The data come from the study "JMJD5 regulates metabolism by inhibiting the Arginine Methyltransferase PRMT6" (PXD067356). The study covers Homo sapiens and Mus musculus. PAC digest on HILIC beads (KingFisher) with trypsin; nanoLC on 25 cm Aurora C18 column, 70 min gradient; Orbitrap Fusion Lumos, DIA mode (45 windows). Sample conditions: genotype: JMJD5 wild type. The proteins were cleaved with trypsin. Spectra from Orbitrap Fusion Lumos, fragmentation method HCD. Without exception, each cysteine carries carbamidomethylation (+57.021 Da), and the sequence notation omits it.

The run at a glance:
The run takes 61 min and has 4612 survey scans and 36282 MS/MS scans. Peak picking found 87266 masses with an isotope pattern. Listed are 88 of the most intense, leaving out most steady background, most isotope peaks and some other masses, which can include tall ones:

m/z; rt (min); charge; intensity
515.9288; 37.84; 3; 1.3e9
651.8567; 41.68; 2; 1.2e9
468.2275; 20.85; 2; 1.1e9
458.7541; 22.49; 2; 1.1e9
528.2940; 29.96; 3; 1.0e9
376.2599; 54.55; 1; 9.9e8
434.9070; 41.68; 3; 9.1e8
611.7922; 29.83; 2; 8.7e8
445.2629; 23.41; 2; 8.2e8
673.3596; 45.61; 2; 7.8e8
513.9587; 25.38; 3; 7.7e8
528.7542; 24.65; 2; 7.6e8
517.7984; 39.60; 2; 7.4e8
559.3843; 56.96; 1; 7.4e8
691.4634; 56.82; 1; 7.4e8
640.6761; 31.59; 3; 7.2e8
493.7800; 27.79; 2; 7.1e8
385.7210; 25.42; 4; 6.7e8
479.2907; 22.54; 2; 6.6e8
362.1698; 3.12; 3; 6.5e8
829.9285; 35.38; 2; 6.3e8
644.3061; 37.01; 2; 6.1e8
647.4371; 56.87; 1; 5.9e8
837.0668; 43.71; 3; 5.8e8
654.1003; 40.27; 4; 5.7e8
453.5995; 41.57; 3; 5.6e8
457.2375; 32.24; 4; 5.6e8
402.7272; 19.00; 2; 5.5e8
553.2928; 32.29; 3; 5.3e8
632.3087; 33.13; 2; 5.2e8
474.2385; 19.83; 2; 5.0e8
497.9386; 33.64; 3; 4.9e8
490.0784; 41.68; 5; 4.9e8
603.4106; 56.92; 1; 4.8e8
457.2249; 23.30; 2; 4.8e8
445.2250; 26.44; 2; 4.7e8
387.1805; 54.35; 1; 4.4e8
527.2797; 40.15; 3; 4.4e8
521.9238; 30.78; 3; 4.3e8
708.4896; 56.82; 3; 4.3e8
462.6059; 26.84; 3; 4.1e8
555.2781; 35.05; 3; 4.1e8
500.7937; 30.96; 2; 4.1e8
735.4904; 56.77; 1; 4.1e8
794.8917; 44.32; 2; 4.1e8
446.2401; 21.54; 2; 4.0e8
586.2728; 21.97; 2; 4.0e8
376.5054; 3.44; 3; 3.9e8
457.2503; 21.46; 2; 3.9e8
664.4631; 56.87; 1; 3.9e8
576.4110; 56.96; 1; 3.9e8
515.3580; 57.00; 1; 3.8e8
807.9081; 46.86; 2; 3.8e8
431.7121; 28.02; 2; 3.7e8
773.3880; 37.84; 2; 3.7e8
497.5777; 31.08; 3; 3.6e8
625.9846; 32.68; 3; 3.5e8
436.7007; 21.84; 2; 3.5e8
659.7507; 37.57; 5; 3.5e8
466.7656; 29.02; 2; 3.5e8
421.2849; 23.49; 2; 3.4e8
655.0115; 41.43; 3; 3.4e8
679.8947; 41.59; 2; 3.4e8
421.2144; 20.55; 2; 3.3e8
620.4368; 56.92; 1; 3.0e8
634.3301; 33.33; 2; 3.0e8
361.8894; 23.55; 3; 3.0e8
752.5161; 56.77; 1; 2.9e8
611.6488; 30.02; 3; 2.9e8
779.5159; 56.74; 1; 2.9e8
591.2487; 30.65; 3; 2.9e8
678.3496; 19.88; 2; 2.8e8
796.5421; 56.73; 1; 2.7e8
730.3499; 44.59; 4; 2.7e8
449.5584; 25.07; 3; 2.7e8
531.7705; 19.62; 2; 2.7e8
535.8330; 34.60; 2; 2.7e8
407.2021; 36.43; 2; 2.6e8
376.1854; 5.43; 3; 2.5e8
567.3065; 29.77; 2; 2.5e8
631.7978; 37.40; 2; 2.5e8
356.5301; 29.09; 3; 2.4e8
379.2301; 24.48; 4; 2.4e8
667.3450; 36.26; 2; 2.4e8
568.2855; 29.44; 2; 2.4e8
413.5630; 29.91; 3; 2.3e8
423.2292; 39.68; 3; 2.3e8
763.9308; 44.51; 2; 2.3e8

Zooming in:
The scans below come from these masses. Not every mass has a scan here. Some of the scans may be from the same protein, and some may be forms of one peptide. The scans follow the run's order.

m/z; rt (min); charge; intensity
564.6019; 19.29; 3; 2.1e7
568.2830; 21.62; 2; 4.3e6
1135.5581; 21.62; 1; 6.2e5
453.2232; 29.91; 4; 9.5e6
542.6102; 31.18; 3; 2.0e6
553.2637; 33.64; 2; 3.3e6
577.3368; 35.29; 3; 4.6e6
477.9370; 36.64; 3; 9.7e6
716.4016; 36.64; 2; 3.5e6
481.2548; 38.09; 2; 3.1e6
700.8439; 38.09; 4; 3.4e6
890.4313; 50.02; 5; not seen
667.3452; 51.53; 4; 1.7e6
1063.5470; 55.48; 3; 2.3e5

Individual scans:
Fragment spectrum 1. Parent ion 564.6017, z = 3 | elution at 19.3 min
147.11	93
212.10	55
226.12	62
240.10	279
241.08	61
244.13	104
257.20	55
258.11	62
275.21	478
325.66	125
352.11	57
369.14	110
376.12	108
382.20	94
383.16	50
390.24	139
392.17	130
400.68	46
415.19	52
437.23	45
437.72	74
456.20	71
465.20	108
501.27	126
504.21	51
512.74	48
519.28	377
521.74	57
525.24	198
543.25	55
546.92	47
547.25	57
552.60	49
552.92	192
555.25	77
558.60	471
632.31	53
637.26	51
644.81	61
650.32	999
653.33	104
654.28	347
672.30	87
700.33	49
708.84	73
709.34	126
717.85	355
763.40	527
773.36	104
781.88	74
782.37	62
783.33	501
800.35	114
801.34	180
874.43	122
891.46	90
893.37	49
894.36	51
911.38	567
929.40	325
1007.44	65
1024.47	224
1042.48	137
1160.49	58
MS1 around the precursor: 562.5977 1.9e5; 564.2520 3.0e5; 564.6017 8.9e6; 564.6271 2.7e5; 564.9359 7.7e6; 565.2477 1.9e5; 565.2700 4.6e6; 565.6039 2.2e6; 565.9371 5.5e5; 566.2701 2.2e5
Possible identities: {"EQEREEQLMEDKK": "firm"}
Explained peaks:
147.11	93	y1
212.10	55	unknown
226.12	62	unknown
240.10	279	b2-H2O
241.08	61	b2-NH3
244.13	104	int DK
257.20	55	y2-H2O
258.11	62	b2
275.21	478	y2
325.66	125	y5^2
352.11	57	unknown
369.14	110	b3-H2O
376.12	108	int MED
382.20	94	y6^2
383.16	50	unknown
390.24	139	y3
392.17	130	b6-H2O^2
400.68	46	unknown
415.19	52	int ERE
437.23	45	y7-H2O^2
437.72	74	y7-NH3^2
456.20	71	b7-H2O^2
465.20	108	b7^2
501.27	126	y4-H2O
504.21	51	int MEDK
512.74	48	b8-H2O^2
519.28	377	y4
521.74	57	b8^2
525.24	198	b4-H2O
543.25	55	b4
546.92	47	unknown
547.25	57	unknown
552.60	49	unknown
552.92	192	unknown
555.25	77	unknown
558.60	471	p-H2O^3
632.31	53	y5-H2O
637.26	51	unknown
644.81	61	y10-NH3^2
650.32	999	y5
653.33	104	y10^2
654.28	347	b5-H2O
672.30	87	b5
700.33	49	unknown
708.84	73	y11-H2O^2
709.34	126	y11-NH3^2
717.85	355	y11^2
763.40	527	y6
773.36	104	unknown
781.88	74	y12^2
782.37	62	unknown
783.33	501	b6-H2O
800.35	114	unknown
801.34	180	b6
874.43	122	y7-NH3
891.46	90	y7
893.37	49	unknown
894.36	51	unknown
911.38	567	b7-H2O
929.40	325	b7
1007.44	65	unknown
1024.47	224	b8-H2O
1042.48	137	b8
1160.49	58	unknown

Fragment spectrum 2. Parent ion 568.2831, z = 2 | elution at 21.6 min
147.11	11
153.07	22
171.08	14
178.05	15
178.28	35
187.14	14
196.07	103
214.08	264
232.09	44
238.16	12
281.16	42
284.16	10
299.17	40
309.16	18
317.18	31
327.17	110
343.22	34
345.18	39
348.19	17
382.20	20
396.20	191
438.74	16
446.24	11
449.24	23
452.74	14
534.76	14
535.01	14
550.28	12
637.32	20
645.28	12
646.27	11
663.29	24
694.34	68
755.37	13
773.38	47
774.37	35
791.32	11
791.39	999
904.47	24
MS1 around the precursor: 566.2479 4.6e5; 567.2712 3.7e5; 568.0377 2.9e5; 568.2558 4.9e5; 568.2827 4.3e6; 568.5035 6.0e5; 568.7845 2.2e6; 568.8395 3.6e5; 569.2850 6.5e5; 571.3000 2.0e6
Possible identities: {"[Carbamyl]-STLPGSTTSNK": "good"}
Explained peaks:
147.11	11	y1
153.07	22	unknown
171.08	14	unknown
178.05	15	unknown
178.28	35	unknown
187.14	14	unknown
196.07	103	unknown
214.08	264	b2-H2O
232.09	44	b2
238.16	12	unknown
281.16	42	unknown
284.16	10	unknown
299.17	40	unknown
309.16	18	unknown
317.18	31	a3
327.17	110	b3-H2O
343.22	34	unknown
345.18	39	b3
348.19	17	y3
382.20	20	unknown
396.20	191	y8^2
438.74	16	unknown
446.24	11	unknown
449.24	23	y4
452.74	14	y9^2
534.76	14	unknown
535.01	14	unknown
550.28	12	y5
637.32	20	y6
645.28	12	unknown
646.27	11	unknown
663.29	24	unknown
694.34	68	y7
755.37	13	unknown
773.38	47	y8-H2O
774.37	35	y8-NH3
791.32	11	unknown
791.39	999	y8
904.47	24	y9

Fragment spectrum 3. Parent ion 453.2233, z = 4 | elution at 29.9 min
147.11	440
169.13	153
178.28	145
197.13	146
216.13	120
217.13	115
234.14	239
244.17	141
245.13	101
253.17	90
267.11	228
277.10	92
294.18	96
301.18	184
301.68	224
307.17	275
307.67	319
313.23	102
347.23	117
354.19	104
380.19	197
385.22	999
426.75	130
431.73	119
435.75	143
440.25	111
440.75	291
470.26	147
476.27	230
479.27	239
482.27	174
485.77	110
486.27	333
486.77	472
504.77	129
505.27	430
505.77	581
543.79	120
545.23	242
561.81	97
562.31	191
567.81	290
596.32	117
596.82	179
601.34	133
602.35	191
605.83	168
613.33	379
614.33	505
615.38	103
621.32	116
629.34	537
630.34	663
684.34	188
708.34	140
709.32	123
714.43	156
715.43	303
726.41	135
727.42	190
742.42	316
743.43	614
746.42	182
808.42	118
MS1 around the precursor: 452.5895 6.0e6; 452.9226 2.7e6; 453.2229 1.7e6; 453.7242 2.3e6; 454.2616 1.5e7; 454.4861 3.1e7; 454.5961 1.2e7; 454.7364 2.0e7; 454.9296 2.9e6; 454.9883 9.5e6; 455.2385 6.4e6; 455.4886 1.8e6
Possible identities: {"[Carbamyl]-DRETMGHRYVEVFK": "speculative"}
Explained peaks:
147.11	440	y1
169.13	153	unknown
178.28	145	unknown
197.13	146	y3^2
216.13	120	unknown
217.13	115	unknown
234.14	239	unknown
244.17	141	unknown
245.13	101	unknown
253.17	90	unknown
267.11	228	unknown
277.10	92	unknown
294.18	96	y2
301.18	184	unknown
301.68	224	unknown
307.17	275	unknown
307.67	319	unknown
313.23	102	unknown
347.23	117	unknown
354.19	104	unknown
380.19	197	unknown
385.22	999	unknown
426.75	130	unknown
431.73	119	unknown
435.75	143	unknown
440.25	111	unknown
440.75	291	unknown
470.26	147	unknown
476.27	230	unknown
479.27	239	unknown
482.27	174	unknown
485.77	110	unknown
486.27	333	unknown
486.77	472	unknown
504.77	129	unknown
505.27	430	y4-NH3
505.77	581	unknown
543.79	120	unknown
545.23	242	b4
561.81	97	unknown
562.31	191	unknown
567.81	290	y9^2
596.32	117	unknown
596.82	179	unknown
601.34	133	unknown
602.35	191	unknown
605.83	168	unknown
613.33	379	unknown
614.33	505	unknown
615.38	103	unknown
621.32	116	unknown
629.34	537	unknown
630.34	663	unknown
684.34	188	unknown
708.34	140	unknown
709.32	123	unknown
714.43	156	unknown
715.43	303	unknown
726.41	135	unknown
727.42	190	unknown
742.42	316	unknown
743.43	614	unknown
746.42	182	unknown
808.42	118	unknown

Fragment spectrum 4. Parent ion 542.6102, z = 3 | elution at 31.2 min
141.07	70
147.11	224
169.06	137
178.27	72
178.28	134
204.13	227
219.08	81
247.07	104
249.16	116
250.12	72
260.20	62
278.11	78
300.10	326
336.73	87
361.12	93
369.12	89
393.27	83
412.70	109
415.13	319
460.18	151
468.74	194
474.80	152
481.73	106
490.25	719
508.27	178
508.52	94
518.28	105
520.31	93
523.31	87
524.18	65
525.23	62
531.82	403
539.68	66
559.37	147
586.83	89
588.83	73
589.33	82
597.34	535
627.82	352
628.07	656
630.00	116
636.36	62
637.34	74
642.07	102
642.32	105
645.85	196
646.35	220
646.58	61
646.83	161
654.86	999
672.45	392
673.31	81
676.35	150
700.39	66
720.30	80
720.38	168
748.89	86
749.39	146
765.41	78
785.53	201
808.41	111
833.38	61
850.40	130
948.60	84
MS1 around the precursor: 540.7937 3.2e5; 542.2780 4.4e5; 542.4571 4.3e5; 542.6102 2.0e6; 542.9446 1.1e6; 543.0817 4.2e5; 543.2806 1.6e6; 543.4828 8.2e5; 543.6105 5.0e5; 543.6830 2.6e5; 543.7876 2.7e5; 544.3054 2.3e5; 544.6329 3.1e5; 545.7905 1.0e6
Possible identities: {"EGMDMNYIIQRKK": "firm"}
Explained peaks:
141.07	70	unknown
147.11	224	y1
169.06	137	b2-H2O
178.27	72	unknown
178.28	134	unknown
204.13	227	unknown
219.08	81	int MD-CO
247.07	104	int MD
249.16	116	unknown
250.12	72	int NY-CO
260.20	62	unknown
278.11	78	int NY
300.10	326	b3-H2O
336.73	87	y5^2
361.12	93	int DMN
369.12	89	unknown
393.27	83	y6^2
412.70	109	unknown
415.13	319	b4-H2O
460.18	151	unknown
468.74	194	unknown
474.80	152	y7^2
481.73	106	unknown
490.25	719	unknown
508.27	178	unknown
508.52	94	unknown
518.28	105	unknown
520.31	93	unknown
523.31	87	y8-NH3^2
524.18	65	int DMNY
525.23	62	unknown
531.82	403	y8^2
539.68	66	unknown
559.37	147	y4
586.83	89	unknown
588.83	73	y9-NH3^2
589.33	82	unknown
597.34	535	y9^2
627.82	352	unknown
628.07	656	unknown
630.00	116	unknown
636.36	62	unknown
637.34	74	unknown
642.07	102	unknown
642.32	105	unknown
645.85	196	y10-H2O^2
646.35	220	y10-NH3^2
646.58	61	unknown
646.83	161	unknown
654.86	999	y10^2
672.45	392	y5
673.31	81	unknown
676.35	150	unknown
700.39	66	unknown
720.30	80	unknown
720.38	168	y11^2
748.89	86	y12^2
749.39	146	y12^2 iso1
765.41	78	unknown
785.53	201	y6
808.41	111	unknown
833.38	61	unknown
850.40	130	unknown
948.60	84	y7

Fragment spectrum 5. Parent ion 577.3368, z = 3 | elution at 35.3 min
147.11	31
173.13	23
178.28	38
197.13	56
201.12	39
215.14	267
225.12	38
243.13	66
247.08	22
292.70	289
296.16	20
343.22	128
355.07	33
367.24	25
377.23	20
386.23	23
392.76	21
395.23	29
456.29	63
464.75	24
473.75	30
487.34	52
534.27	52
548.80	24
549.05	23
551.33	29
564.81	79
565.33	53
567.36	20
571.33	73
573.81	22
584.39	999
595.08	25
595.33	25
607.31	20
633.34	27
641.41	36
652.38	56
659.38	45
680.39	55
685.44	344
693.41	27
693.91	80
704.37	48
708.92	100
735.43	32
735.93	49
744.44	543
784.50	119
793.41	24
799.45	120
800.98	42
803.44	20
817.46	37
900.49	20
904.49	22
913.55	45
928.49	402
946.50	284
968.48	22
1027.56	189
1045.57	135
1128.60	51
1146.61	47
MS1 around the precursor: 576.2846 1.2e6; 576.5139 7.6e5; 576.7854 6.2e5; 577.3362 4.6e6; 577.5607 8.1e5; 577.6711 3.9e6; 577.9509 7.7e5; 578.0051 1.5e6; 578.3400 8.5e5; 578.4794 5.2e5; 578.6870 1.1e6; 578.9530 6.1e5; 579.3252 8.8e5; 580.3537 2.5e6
Possible identities: {"ELAVRTFEVTPIRAK": "firm"}
Explained peaks:
147.11	31	y1
173.13	23	unknown
178.28	38	unknown
197.13	56	unknown
201.12	39	y2-NH3
215.14	267	a2
225.12	38	b2-H2O
243.13	66	b2
247.08	22	unknown
292.70	289	y5^2
296.16	20	b3-H2O
343.22	128	y6^2
355.07	33	unknown
367.24	25	unknown
377.23	20	unknown
386.23	23	unknown
392.76	21	y7^2
395.23	29	b4-H2O
456.29	63	unknown
464.75	24	b8-H2O^2
473.75	30	b8^2
487.34	52	y4
534.27	52	int RTFE
548.80	24	unknown
549.05	23	unknown
551.33	29	b5-H2O
564.81	79	b10-H2O^2
565.33	53	unknown
567.36	20	y5-NH3
571.33	73	p-H2O^3
573.81	22	b10^2
584.39	999	y5
595.08	25	unknown
595.33	25	unknown
607.31	20	unknown
633.34	27	unknown
641.41	36	unknown
652.38	56	b6-H2O
659.38	45	y11^2
680.39	55	unknown
685.44	344	y6
693.41	27	unknown
693.91	80	unknown
704.37	48	unknown
708.92	100	y12^2
735.43	32	y13-H2O^2
735.93	49	y13-NH3^2
744.44	543	y13^2
784.50	119	y7
793.41	24	unknown
799.45	120	b7-H2O
800.98	42	y14^2
803.44	20	unknown
817.46	37	b7
900.49	20	unknown
904.49	22	unknown
913.55	45	y8
928.49	402	b8-H2O
946.50	284	b8
968.48	22	unknown
1027.56	189	b9-H2O
1045.57	135	b9
1128.60	51	b10-H2O
1146.61	47	b10

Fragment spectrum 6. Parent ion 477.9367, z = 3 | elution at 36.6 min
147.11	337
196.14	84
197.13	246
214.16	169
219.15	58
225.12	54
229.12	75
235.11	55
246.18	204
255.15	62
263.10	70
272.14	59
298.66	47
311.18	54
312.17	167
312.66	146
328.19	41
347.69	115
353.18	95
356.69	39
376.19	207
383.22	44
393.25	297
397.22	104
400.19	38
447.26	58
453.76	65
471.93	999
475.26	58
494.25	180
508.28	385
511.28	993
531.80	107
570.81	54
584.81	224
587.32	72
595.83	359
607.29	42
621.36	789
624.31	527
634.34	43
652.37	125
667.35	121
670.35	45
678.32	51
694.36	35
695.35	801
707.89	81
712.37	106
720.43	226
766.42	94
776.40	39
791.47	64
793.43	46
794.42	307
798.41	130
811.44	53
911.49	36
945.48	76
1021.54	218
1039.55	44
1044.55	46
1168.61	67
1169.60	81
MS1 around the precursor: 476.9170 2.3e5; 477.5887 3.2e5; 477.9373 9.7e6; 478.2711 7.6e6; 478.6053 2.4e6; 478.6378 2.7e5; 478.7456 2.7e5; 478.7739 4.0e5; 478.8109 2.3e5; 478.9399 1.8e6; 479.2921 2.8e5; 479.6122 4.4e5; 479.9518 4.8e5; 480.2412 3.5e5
Possible identities: {"QIQRDAVLDFVK": "firm"}
Explained peaks:
147.11	337	y1
196.14	84	unknown
197.13	246	y3^2
214.16	169	a2
219.15	58	unknown
225.12	54	b2-NH3
229.12	75	int LD
235.11	55	int DF-CO
246.18	204	y2
255.15	62	b4-NH3^2
263.10	70	int DF
272.14	59	int RD
298.66	47	unknown
311.18	54	y5^2
312.17	167	b5-H2O^2
312.66	146	b5-NH3^2
328.19	41	int VLD
347.69	115	b6-H2O^2
353.18	95	b3-NH3
356.69	39	b6^2
376.19	207	int LDF
383.22	44	unknown
393.25	297	y3
397.22	104	b7-H2O^2
400.19	38	int QRD
447.26	58	unknown
453.76	65	b8-H2O^2
471.93	999	p-H2O^3
475.26	58	int VLDF
494.25	180	unknown
508.28	385	y4
511.28	993	b9-H2O^2
531.80	107	y9^2
570.81	54	unknown
584.81	224	b10-H2O^2
587.32	72	y10-NH3^2
595.83	359	y10^2
607.29	42	unknown
621.36	789	y5
624.31	527	b5-NH3
634.34	43	b11-H2O^2
652.37	125	y11^2
667.35	121	unknown
670.35	45	unknown
678.32	51	unknown
694.36	35	b6-H2O
695.35	801	b6-NH3
707.89	81	unknown
712.37	106	b6
720.43	226	y6
766.42	94	unknown
776.40	39	unknown
791.47	64	y7
793.43	46	b7-H2O
794.42	307	b7-NH3
798.41	130	unknown
811.44	53	b7
911.49	36	unknown
945.48	76	unknown
1021.54	218	b9-H2O
1039.55	44	b9
1044.55	46	unknown
1168.61	67	b10-H2O
1169.60	81	b10-NH3

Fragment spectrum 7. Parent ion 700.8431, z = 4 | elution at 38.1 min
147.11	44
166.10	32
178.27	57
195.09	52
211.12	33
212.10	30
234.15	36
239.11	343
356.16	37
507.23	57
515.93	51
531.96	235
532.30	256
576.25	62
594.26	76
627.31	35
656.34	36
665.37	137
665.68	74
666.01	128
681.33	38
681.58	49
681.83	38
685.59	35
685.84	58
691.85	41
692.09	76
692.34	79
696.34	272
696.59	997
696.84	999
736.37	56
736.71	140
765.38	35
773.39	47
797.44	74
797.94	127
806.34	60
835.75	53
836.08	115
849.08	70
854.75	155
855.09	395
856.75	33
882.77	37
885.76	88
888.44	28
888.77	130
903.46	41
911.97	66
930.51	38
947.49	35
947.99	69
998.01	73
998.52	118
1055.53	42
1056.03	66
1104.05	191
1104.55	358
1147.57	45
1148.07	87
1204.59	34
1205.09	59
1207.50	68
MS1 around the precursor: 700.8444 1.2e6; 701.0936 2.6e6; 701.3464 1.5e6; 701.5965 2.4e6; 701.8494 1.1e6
Possible identities: {"HTGPNSPDTANDGFVRLRGLPFGCSK": "firm"}
Explained peaks:
147.11	44	y1
166.10	32	unknown
178.27	57	unknown
195.09	52	unknown
211.12	33	a2
212.10	30	int PN
234.15	36	y2
239.11	343	b2
356.16	37	int GPNS
507.23	57	b5
515.93	51	unknown
531.96	235	y14^3
532.30	256	y14^3 iso1
576.25	62	b6-H2O
594.26	76	b6
627.31	35	unknown
656.34	36	unknown
665.37	137	unknown
665.68	74	y18^3
666.01	128	y18^3 iso1
681.33	38	unknown
681.58	49	unknown
681.83	38	unknown
685.59	35	unknown
685.84	58	unknown
691.85	41	unknown
692.09	76	unknown
692.34	79	unknown
696.34	272	p-H2O^4
696.59	997	p-NH3^4
696.84	999	p-NH3^4 iso1
736.37	56	y20^3
736.71	140	y20^3 iso1
765.38	35	y21^3
773.39	47	unknown
797.44	74	y14^2
797.94	127	y14^2 iso1
806.34	60	b8
835.75	53	y23^3
836.08	115	y23^3 iso1
849.08	70	unknown
854.75	155	y24^3
855.09	395	y24^3 iso1
856.75	33	unknown
882.77	37	unknown
885.76	88	unknown
888.44	28	y25^3
888.77	130	unknown
903.46	41	y16-NH3^2
911.97	66	y16^2
930.51	38	unknown
947.49	35	y17^2
947.99	69	y17^2 iso1
998.01	73	y18^2
998.52	118	y18^2 iso1
1055.53	42	y19^2
1056.03	66	y19^2 iso1
1104.05	191	y20^2
1104.55	358	y20^2 iso1
1147.57	45	y21^2
1148.07	87	y21^2 iso1
1204.59	34	y22^2
1205.09	59	y22^2 iso1
1207.50	68	b12

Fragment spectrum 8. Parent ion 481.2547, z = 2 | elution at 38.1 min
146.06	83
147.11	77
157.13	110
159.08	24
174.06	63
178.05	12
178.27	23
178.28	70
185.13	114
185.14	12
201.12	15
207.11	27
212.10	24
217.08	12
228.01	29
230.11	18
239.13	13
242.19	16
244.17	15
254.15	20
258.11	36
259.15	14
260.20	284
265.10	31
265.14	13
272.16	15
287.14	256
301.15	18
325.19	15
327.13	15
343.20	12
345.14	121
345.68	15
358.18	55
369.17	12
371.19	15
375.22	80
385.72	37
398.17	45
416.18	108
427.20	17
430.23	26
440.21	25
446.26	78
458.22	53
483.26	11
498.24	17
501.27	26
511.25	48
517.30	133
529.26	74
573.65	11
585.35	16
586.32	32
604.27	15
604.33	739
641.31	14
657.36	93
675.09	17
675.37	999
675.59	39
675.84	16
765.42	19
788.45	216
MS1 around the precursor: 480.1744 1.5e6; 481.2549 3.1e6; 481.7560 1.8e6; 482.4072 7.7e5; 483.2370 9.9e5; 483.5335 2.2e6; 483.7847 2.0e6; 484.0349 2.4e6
Possible identities: {"[Acetyl]-MIASAADIK": "firm"}
Explained peaks:
146.06	83	a1
147.11	77	y1
157.13	110	int IA-CO
159.08	24	int AS
174.06	63	b1
178.05	12	unknown
178.27	23	unknown
178.28	70	unknown
185.13	114	int IA
185.14	12	unknown
201.12	15	unknown
207.11	27	unknown
212.10	24	int ASA-H2O
217.08	12	unknown
228.01	29	unknown
230.11	18	int ASA
239.13	13	unknown
242.19	16	y2-H2O
244.17	15	unknown
254.15	20	int IAS-H2O
258.11	36	int AAD
259.15	14	unknown
260.20	284	y2
265.10	31	unknown
265.14	13	unknown
272.16	15	int IAS
287.14	256	b2
301.15	18	int ASAA
325.19	15	unknown
327.13	15	unknown
343.20	12	int IASA
345.14	121	int SAAD
345.68	15	unknown
358.18	55	b3
369.17	12	unknown
371.19	15	int AADI
375.22	80	y3
385.72	37	y8-H2O^2
398.17	45	unknown
416.18	108	unknown
427.20	17	b4-H2O
430.23	26	unknown
440.21	25	unknown
446.26	78	y4
458.22	53	unknown
483.26	11	unknown
498.24	17	b5-H2O
501.27	26	unknown
511.25	48	unknown
517.30	133	y5
529.26	74	unknown
573.65	11	unknown
585.35	16	unknown
586.32	32	y6-H2O
604.27	15	unknown
604.33	739	y6
641.31	14	unknown
657.36	93	y7-H2O
675.09	17	unknown
675.37	999	y7
675.59	39	unknown
675.84	16	unknown
765.42	19	unknown
788.45	216	y8

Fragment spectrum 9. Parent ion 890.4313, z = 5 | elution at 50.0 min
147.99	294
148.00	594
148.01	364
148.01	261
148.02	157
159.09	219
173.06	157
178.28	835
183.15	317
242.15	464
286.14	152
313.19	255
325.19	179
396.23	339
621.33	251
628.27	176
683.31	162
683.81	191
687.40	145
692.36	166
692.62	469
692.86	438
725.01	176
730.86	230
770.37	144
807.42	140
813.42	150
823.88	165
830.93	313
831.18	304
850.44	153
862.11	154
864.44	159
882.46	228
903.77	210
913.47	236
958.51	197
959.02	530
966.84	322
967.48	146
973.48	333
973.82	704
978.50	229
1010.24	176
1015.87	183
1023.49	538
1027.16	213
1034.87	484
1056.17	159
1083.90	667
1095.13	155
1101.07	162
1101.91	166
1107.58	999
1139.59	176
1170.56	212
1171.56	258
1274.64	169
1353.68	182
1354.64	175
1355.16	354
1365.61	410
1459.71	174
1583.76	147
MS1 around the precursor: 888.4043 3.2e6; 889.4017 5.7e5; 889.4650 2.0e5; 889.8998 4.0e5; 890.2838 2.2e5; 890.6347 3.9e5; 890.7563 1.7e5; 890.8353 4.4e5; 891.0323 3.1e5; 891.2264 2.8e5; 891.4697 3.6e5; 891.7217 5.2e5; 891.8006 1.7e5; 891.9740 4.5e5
Possible identities: {"PVQAPQWTDFLSCPICTQTFDETIRKPISLGCGHTVCK": "good"}
Explained peaks:
147.99	294	unknown
148.00	594	unknown
148.01	364	unknown
148.01	261	unknown
148.02	157	unknown
159.09	219	immonium W
173.06	157	unknown
178.28	835	unknown
183.15	317	unknown
242.15	464	unknown
286.14	152	unknown
313.19	255	unknown
325.19	179	b3
396.23	339	b4
621.33	251	b6
628.27	176	unknown
683.31	162	unknown
683.81	191	unknown
687.40	145	unknown
692.36	166	unknown
692.62	469	unknown
692.86	438	unknown
725.01	176	unknown
730.86	230	unknown
770.37	144	unknown
807.42	140	b7
813.42	150	unknown
823.88	165	unknown
830.93	313	unknown
831.18	304	unknown
850.44	153	unknown
862.11	154	unknown
864.44	159	unknown
882.46	228	unknown
903.77	210	unknown
913.47	236	unknown
958.51	197	unknown
959.02	530	unknown
966.84	322	unknown
967.48	146	unknown
973.48	333	y25^3
973.82	704	y25^3 iso1
978.50	229	unknown
1010.24	176	unknown
1015.87	183	unknown
1023.49	538	b9
1027.16	213	unknown
1034.87	484	unknown
1056.17	159	unknown
1083.90	667	unknown
1095.13	155	unknown
1101.07	162	unknown
1101.91	166	unknown
1107.58	999	unknown
1139.59	176	unknown
1170.56	212	b10
1171.56	258	b10 iso1
1274.64	169	y22^2
1353.68	182	unknown
1354.64	175	y23^2
1355.16	354	unknown
1365.61	410	unknown
1459.71	174	y25^2
1583.76	147	unknown

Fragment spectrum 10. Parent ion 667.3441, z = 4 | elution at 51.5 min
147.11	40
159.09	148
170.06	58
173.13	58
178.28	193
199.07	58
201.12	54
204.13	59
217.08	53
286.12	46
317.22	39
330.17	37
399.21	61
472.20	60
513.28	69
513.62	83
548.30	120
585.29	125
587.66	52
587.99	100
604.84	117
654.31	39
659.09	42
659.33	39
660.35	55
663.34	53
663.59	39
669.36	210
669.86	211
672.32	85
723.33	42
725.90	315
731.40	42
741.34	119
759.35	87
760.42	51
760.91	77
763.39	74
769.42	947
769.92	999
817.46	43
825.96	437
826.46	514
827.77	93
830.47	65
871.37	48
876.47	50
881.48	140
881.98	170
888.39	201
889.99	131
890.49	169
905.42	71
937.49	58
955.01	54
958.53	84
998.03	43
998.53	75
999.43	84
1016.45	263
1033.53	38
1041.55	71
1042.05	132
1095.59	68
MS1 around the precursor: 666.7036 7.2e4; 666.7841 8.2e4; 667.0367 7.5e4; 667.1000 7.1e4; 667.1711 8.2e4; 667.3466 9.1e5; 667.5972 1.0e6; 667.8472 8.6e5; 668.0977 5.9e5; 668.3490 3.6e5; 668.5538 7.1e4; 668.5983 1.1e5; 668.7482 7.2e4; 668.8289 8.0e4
Possible identities: {"WPGMISSEQLSLELHQVEREIGK": "firm"}
Explained peaks:
147.11	40	y1
159.09	148	immonium W
170.06	58	unknown
173.13	58	int IS-CO
178.28	193	unknown
199.07	58	int SE-H2O
201.12	54	int IS
204.13	59	y2
217.08	53	int SE
286.12	46	int PGM
317.22	39	y3
330.17	37	int SLE
399.21	61	int PGMI
472.20	60	b4
513.28	69	y13^3
513.62	83	y13^3 iso1
548.30	120	y9^2
585.29	125	b5
587.66	52	unknown
587.99	100	unknown
604.84	117	y10^2
654.31	39	b6-H2O
659.09	42	unknown
659.33	39	unknown
660.35	55	y11-H2O^2
663.34	53	unknown
663.59	39	unknown
669.36	210	y11^2
669.86	211	y11^2 iso1
672.32	85	b6
723.33	42	unknown
725.90	315	y12^2
731.40	42	y6
741.34	119	b7-H2O
759.35	87	b7
760.42	51	y13-H2O^2
760.91	77	y13-NH3^2
763.39	74	unknown
769.42	947	y13^2
769.92	999	y13^2 iso1
817.46	43	y14-NH3^2
825.96	437	y14^2
826.46	514	y14^2 iso1
827.77	93	unknown
830.47	65	y7
871.37	48	unknown
876.47	50	unknown
881.48	140	y15-NH3^2
881.98	170	y15-NH3^2 iso1
888.39	201	b8
889.99	131	y15^2
890.49	169	y15^2 iso1
905.42	71	unknown
937.49	58	unknown
955.01	54	unknown
958.53	84	y8
998.03	43	y17^2
998.53	75	y17^2 iso1
999.43	84	b9-NH3
1016.45	263	b9
1033.53	38	unknown
1041.55	71	y18^2
1042.05	132	y18^2 iso1
1095.59	68	y9

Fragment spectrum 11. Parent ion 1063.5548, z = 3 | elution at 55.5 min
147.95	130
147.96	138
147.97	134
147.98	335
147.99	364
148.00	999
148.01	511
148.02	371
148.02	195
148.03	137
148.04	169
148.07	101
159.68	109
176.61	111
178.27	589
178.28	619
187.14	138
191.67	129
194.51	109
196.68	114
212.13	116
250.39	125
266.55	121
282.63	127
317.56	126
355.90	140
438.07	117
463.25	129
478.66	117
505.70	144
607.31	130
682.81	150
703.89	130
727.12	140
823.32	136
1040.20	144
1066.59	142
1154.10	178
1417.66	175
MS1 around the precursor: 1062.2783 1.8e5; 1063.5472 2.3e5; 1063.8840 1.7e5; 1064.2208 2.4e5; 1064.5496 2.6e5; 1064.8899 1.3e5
Possible identities: unassigned

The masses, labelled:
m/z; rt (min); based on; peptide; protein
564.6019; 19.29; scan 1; EQEREEQLMEDKK; TNRC6B
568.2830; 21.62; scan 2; [Carbamyl]-STLPGSTTSNK; TNRC6B
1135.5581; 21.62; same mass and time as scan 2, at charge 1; [Carbamyl]-STLPGSTTSNK; TNRC6B
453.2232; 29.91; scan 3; [Carbamyl]-DRETMGHRYVEVFK (only a guess); HNRNPH1 (or a close relative), if the peptide is right
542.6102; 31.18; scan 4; EGMDMNYIIQRKK; SAP30BP
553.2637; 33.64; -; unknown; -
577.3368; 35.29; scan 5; ELAVRTFEVTPIRAK; LBR
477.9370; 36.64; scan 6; QIQRDAVLDFVK; LRCH3
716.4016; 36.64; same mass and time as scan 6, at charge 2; QIQRDAVLDFVK; LRCH3
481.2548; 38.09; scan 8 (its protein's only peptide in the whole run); [Acetyl]-MIASAADIK; Six4 (or a close relative) (rests on one peptide)
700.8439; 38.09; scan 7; HTGPNSPDTANDGFVRLRGLPFGCSK; HNRNPH1 (or a close relative)
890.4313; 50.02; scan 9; PVQAPQWTDFLSCPICTQTFDETIRKPISLGCGHTVCK; RC3H1
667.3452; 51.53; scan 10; WPGMISSEQLSLELHQVEREIGK; RC3H1
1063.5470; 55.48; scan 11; unknown; -

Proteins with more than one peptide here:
- Scans 1 and 2: 2 peptides of Trinucleotide repeat-containing gene 6B protein (TNRC6B, Q9UPQ9). These scans cover residues 5-17 and 229-239 of its 1833 residues.
- Scans 9 and 10: 2 peptides of Roquin-1 (RC3H1, Q5TC82). These scans cover residues 2-39 and 1016-1038 of its 1133 residues.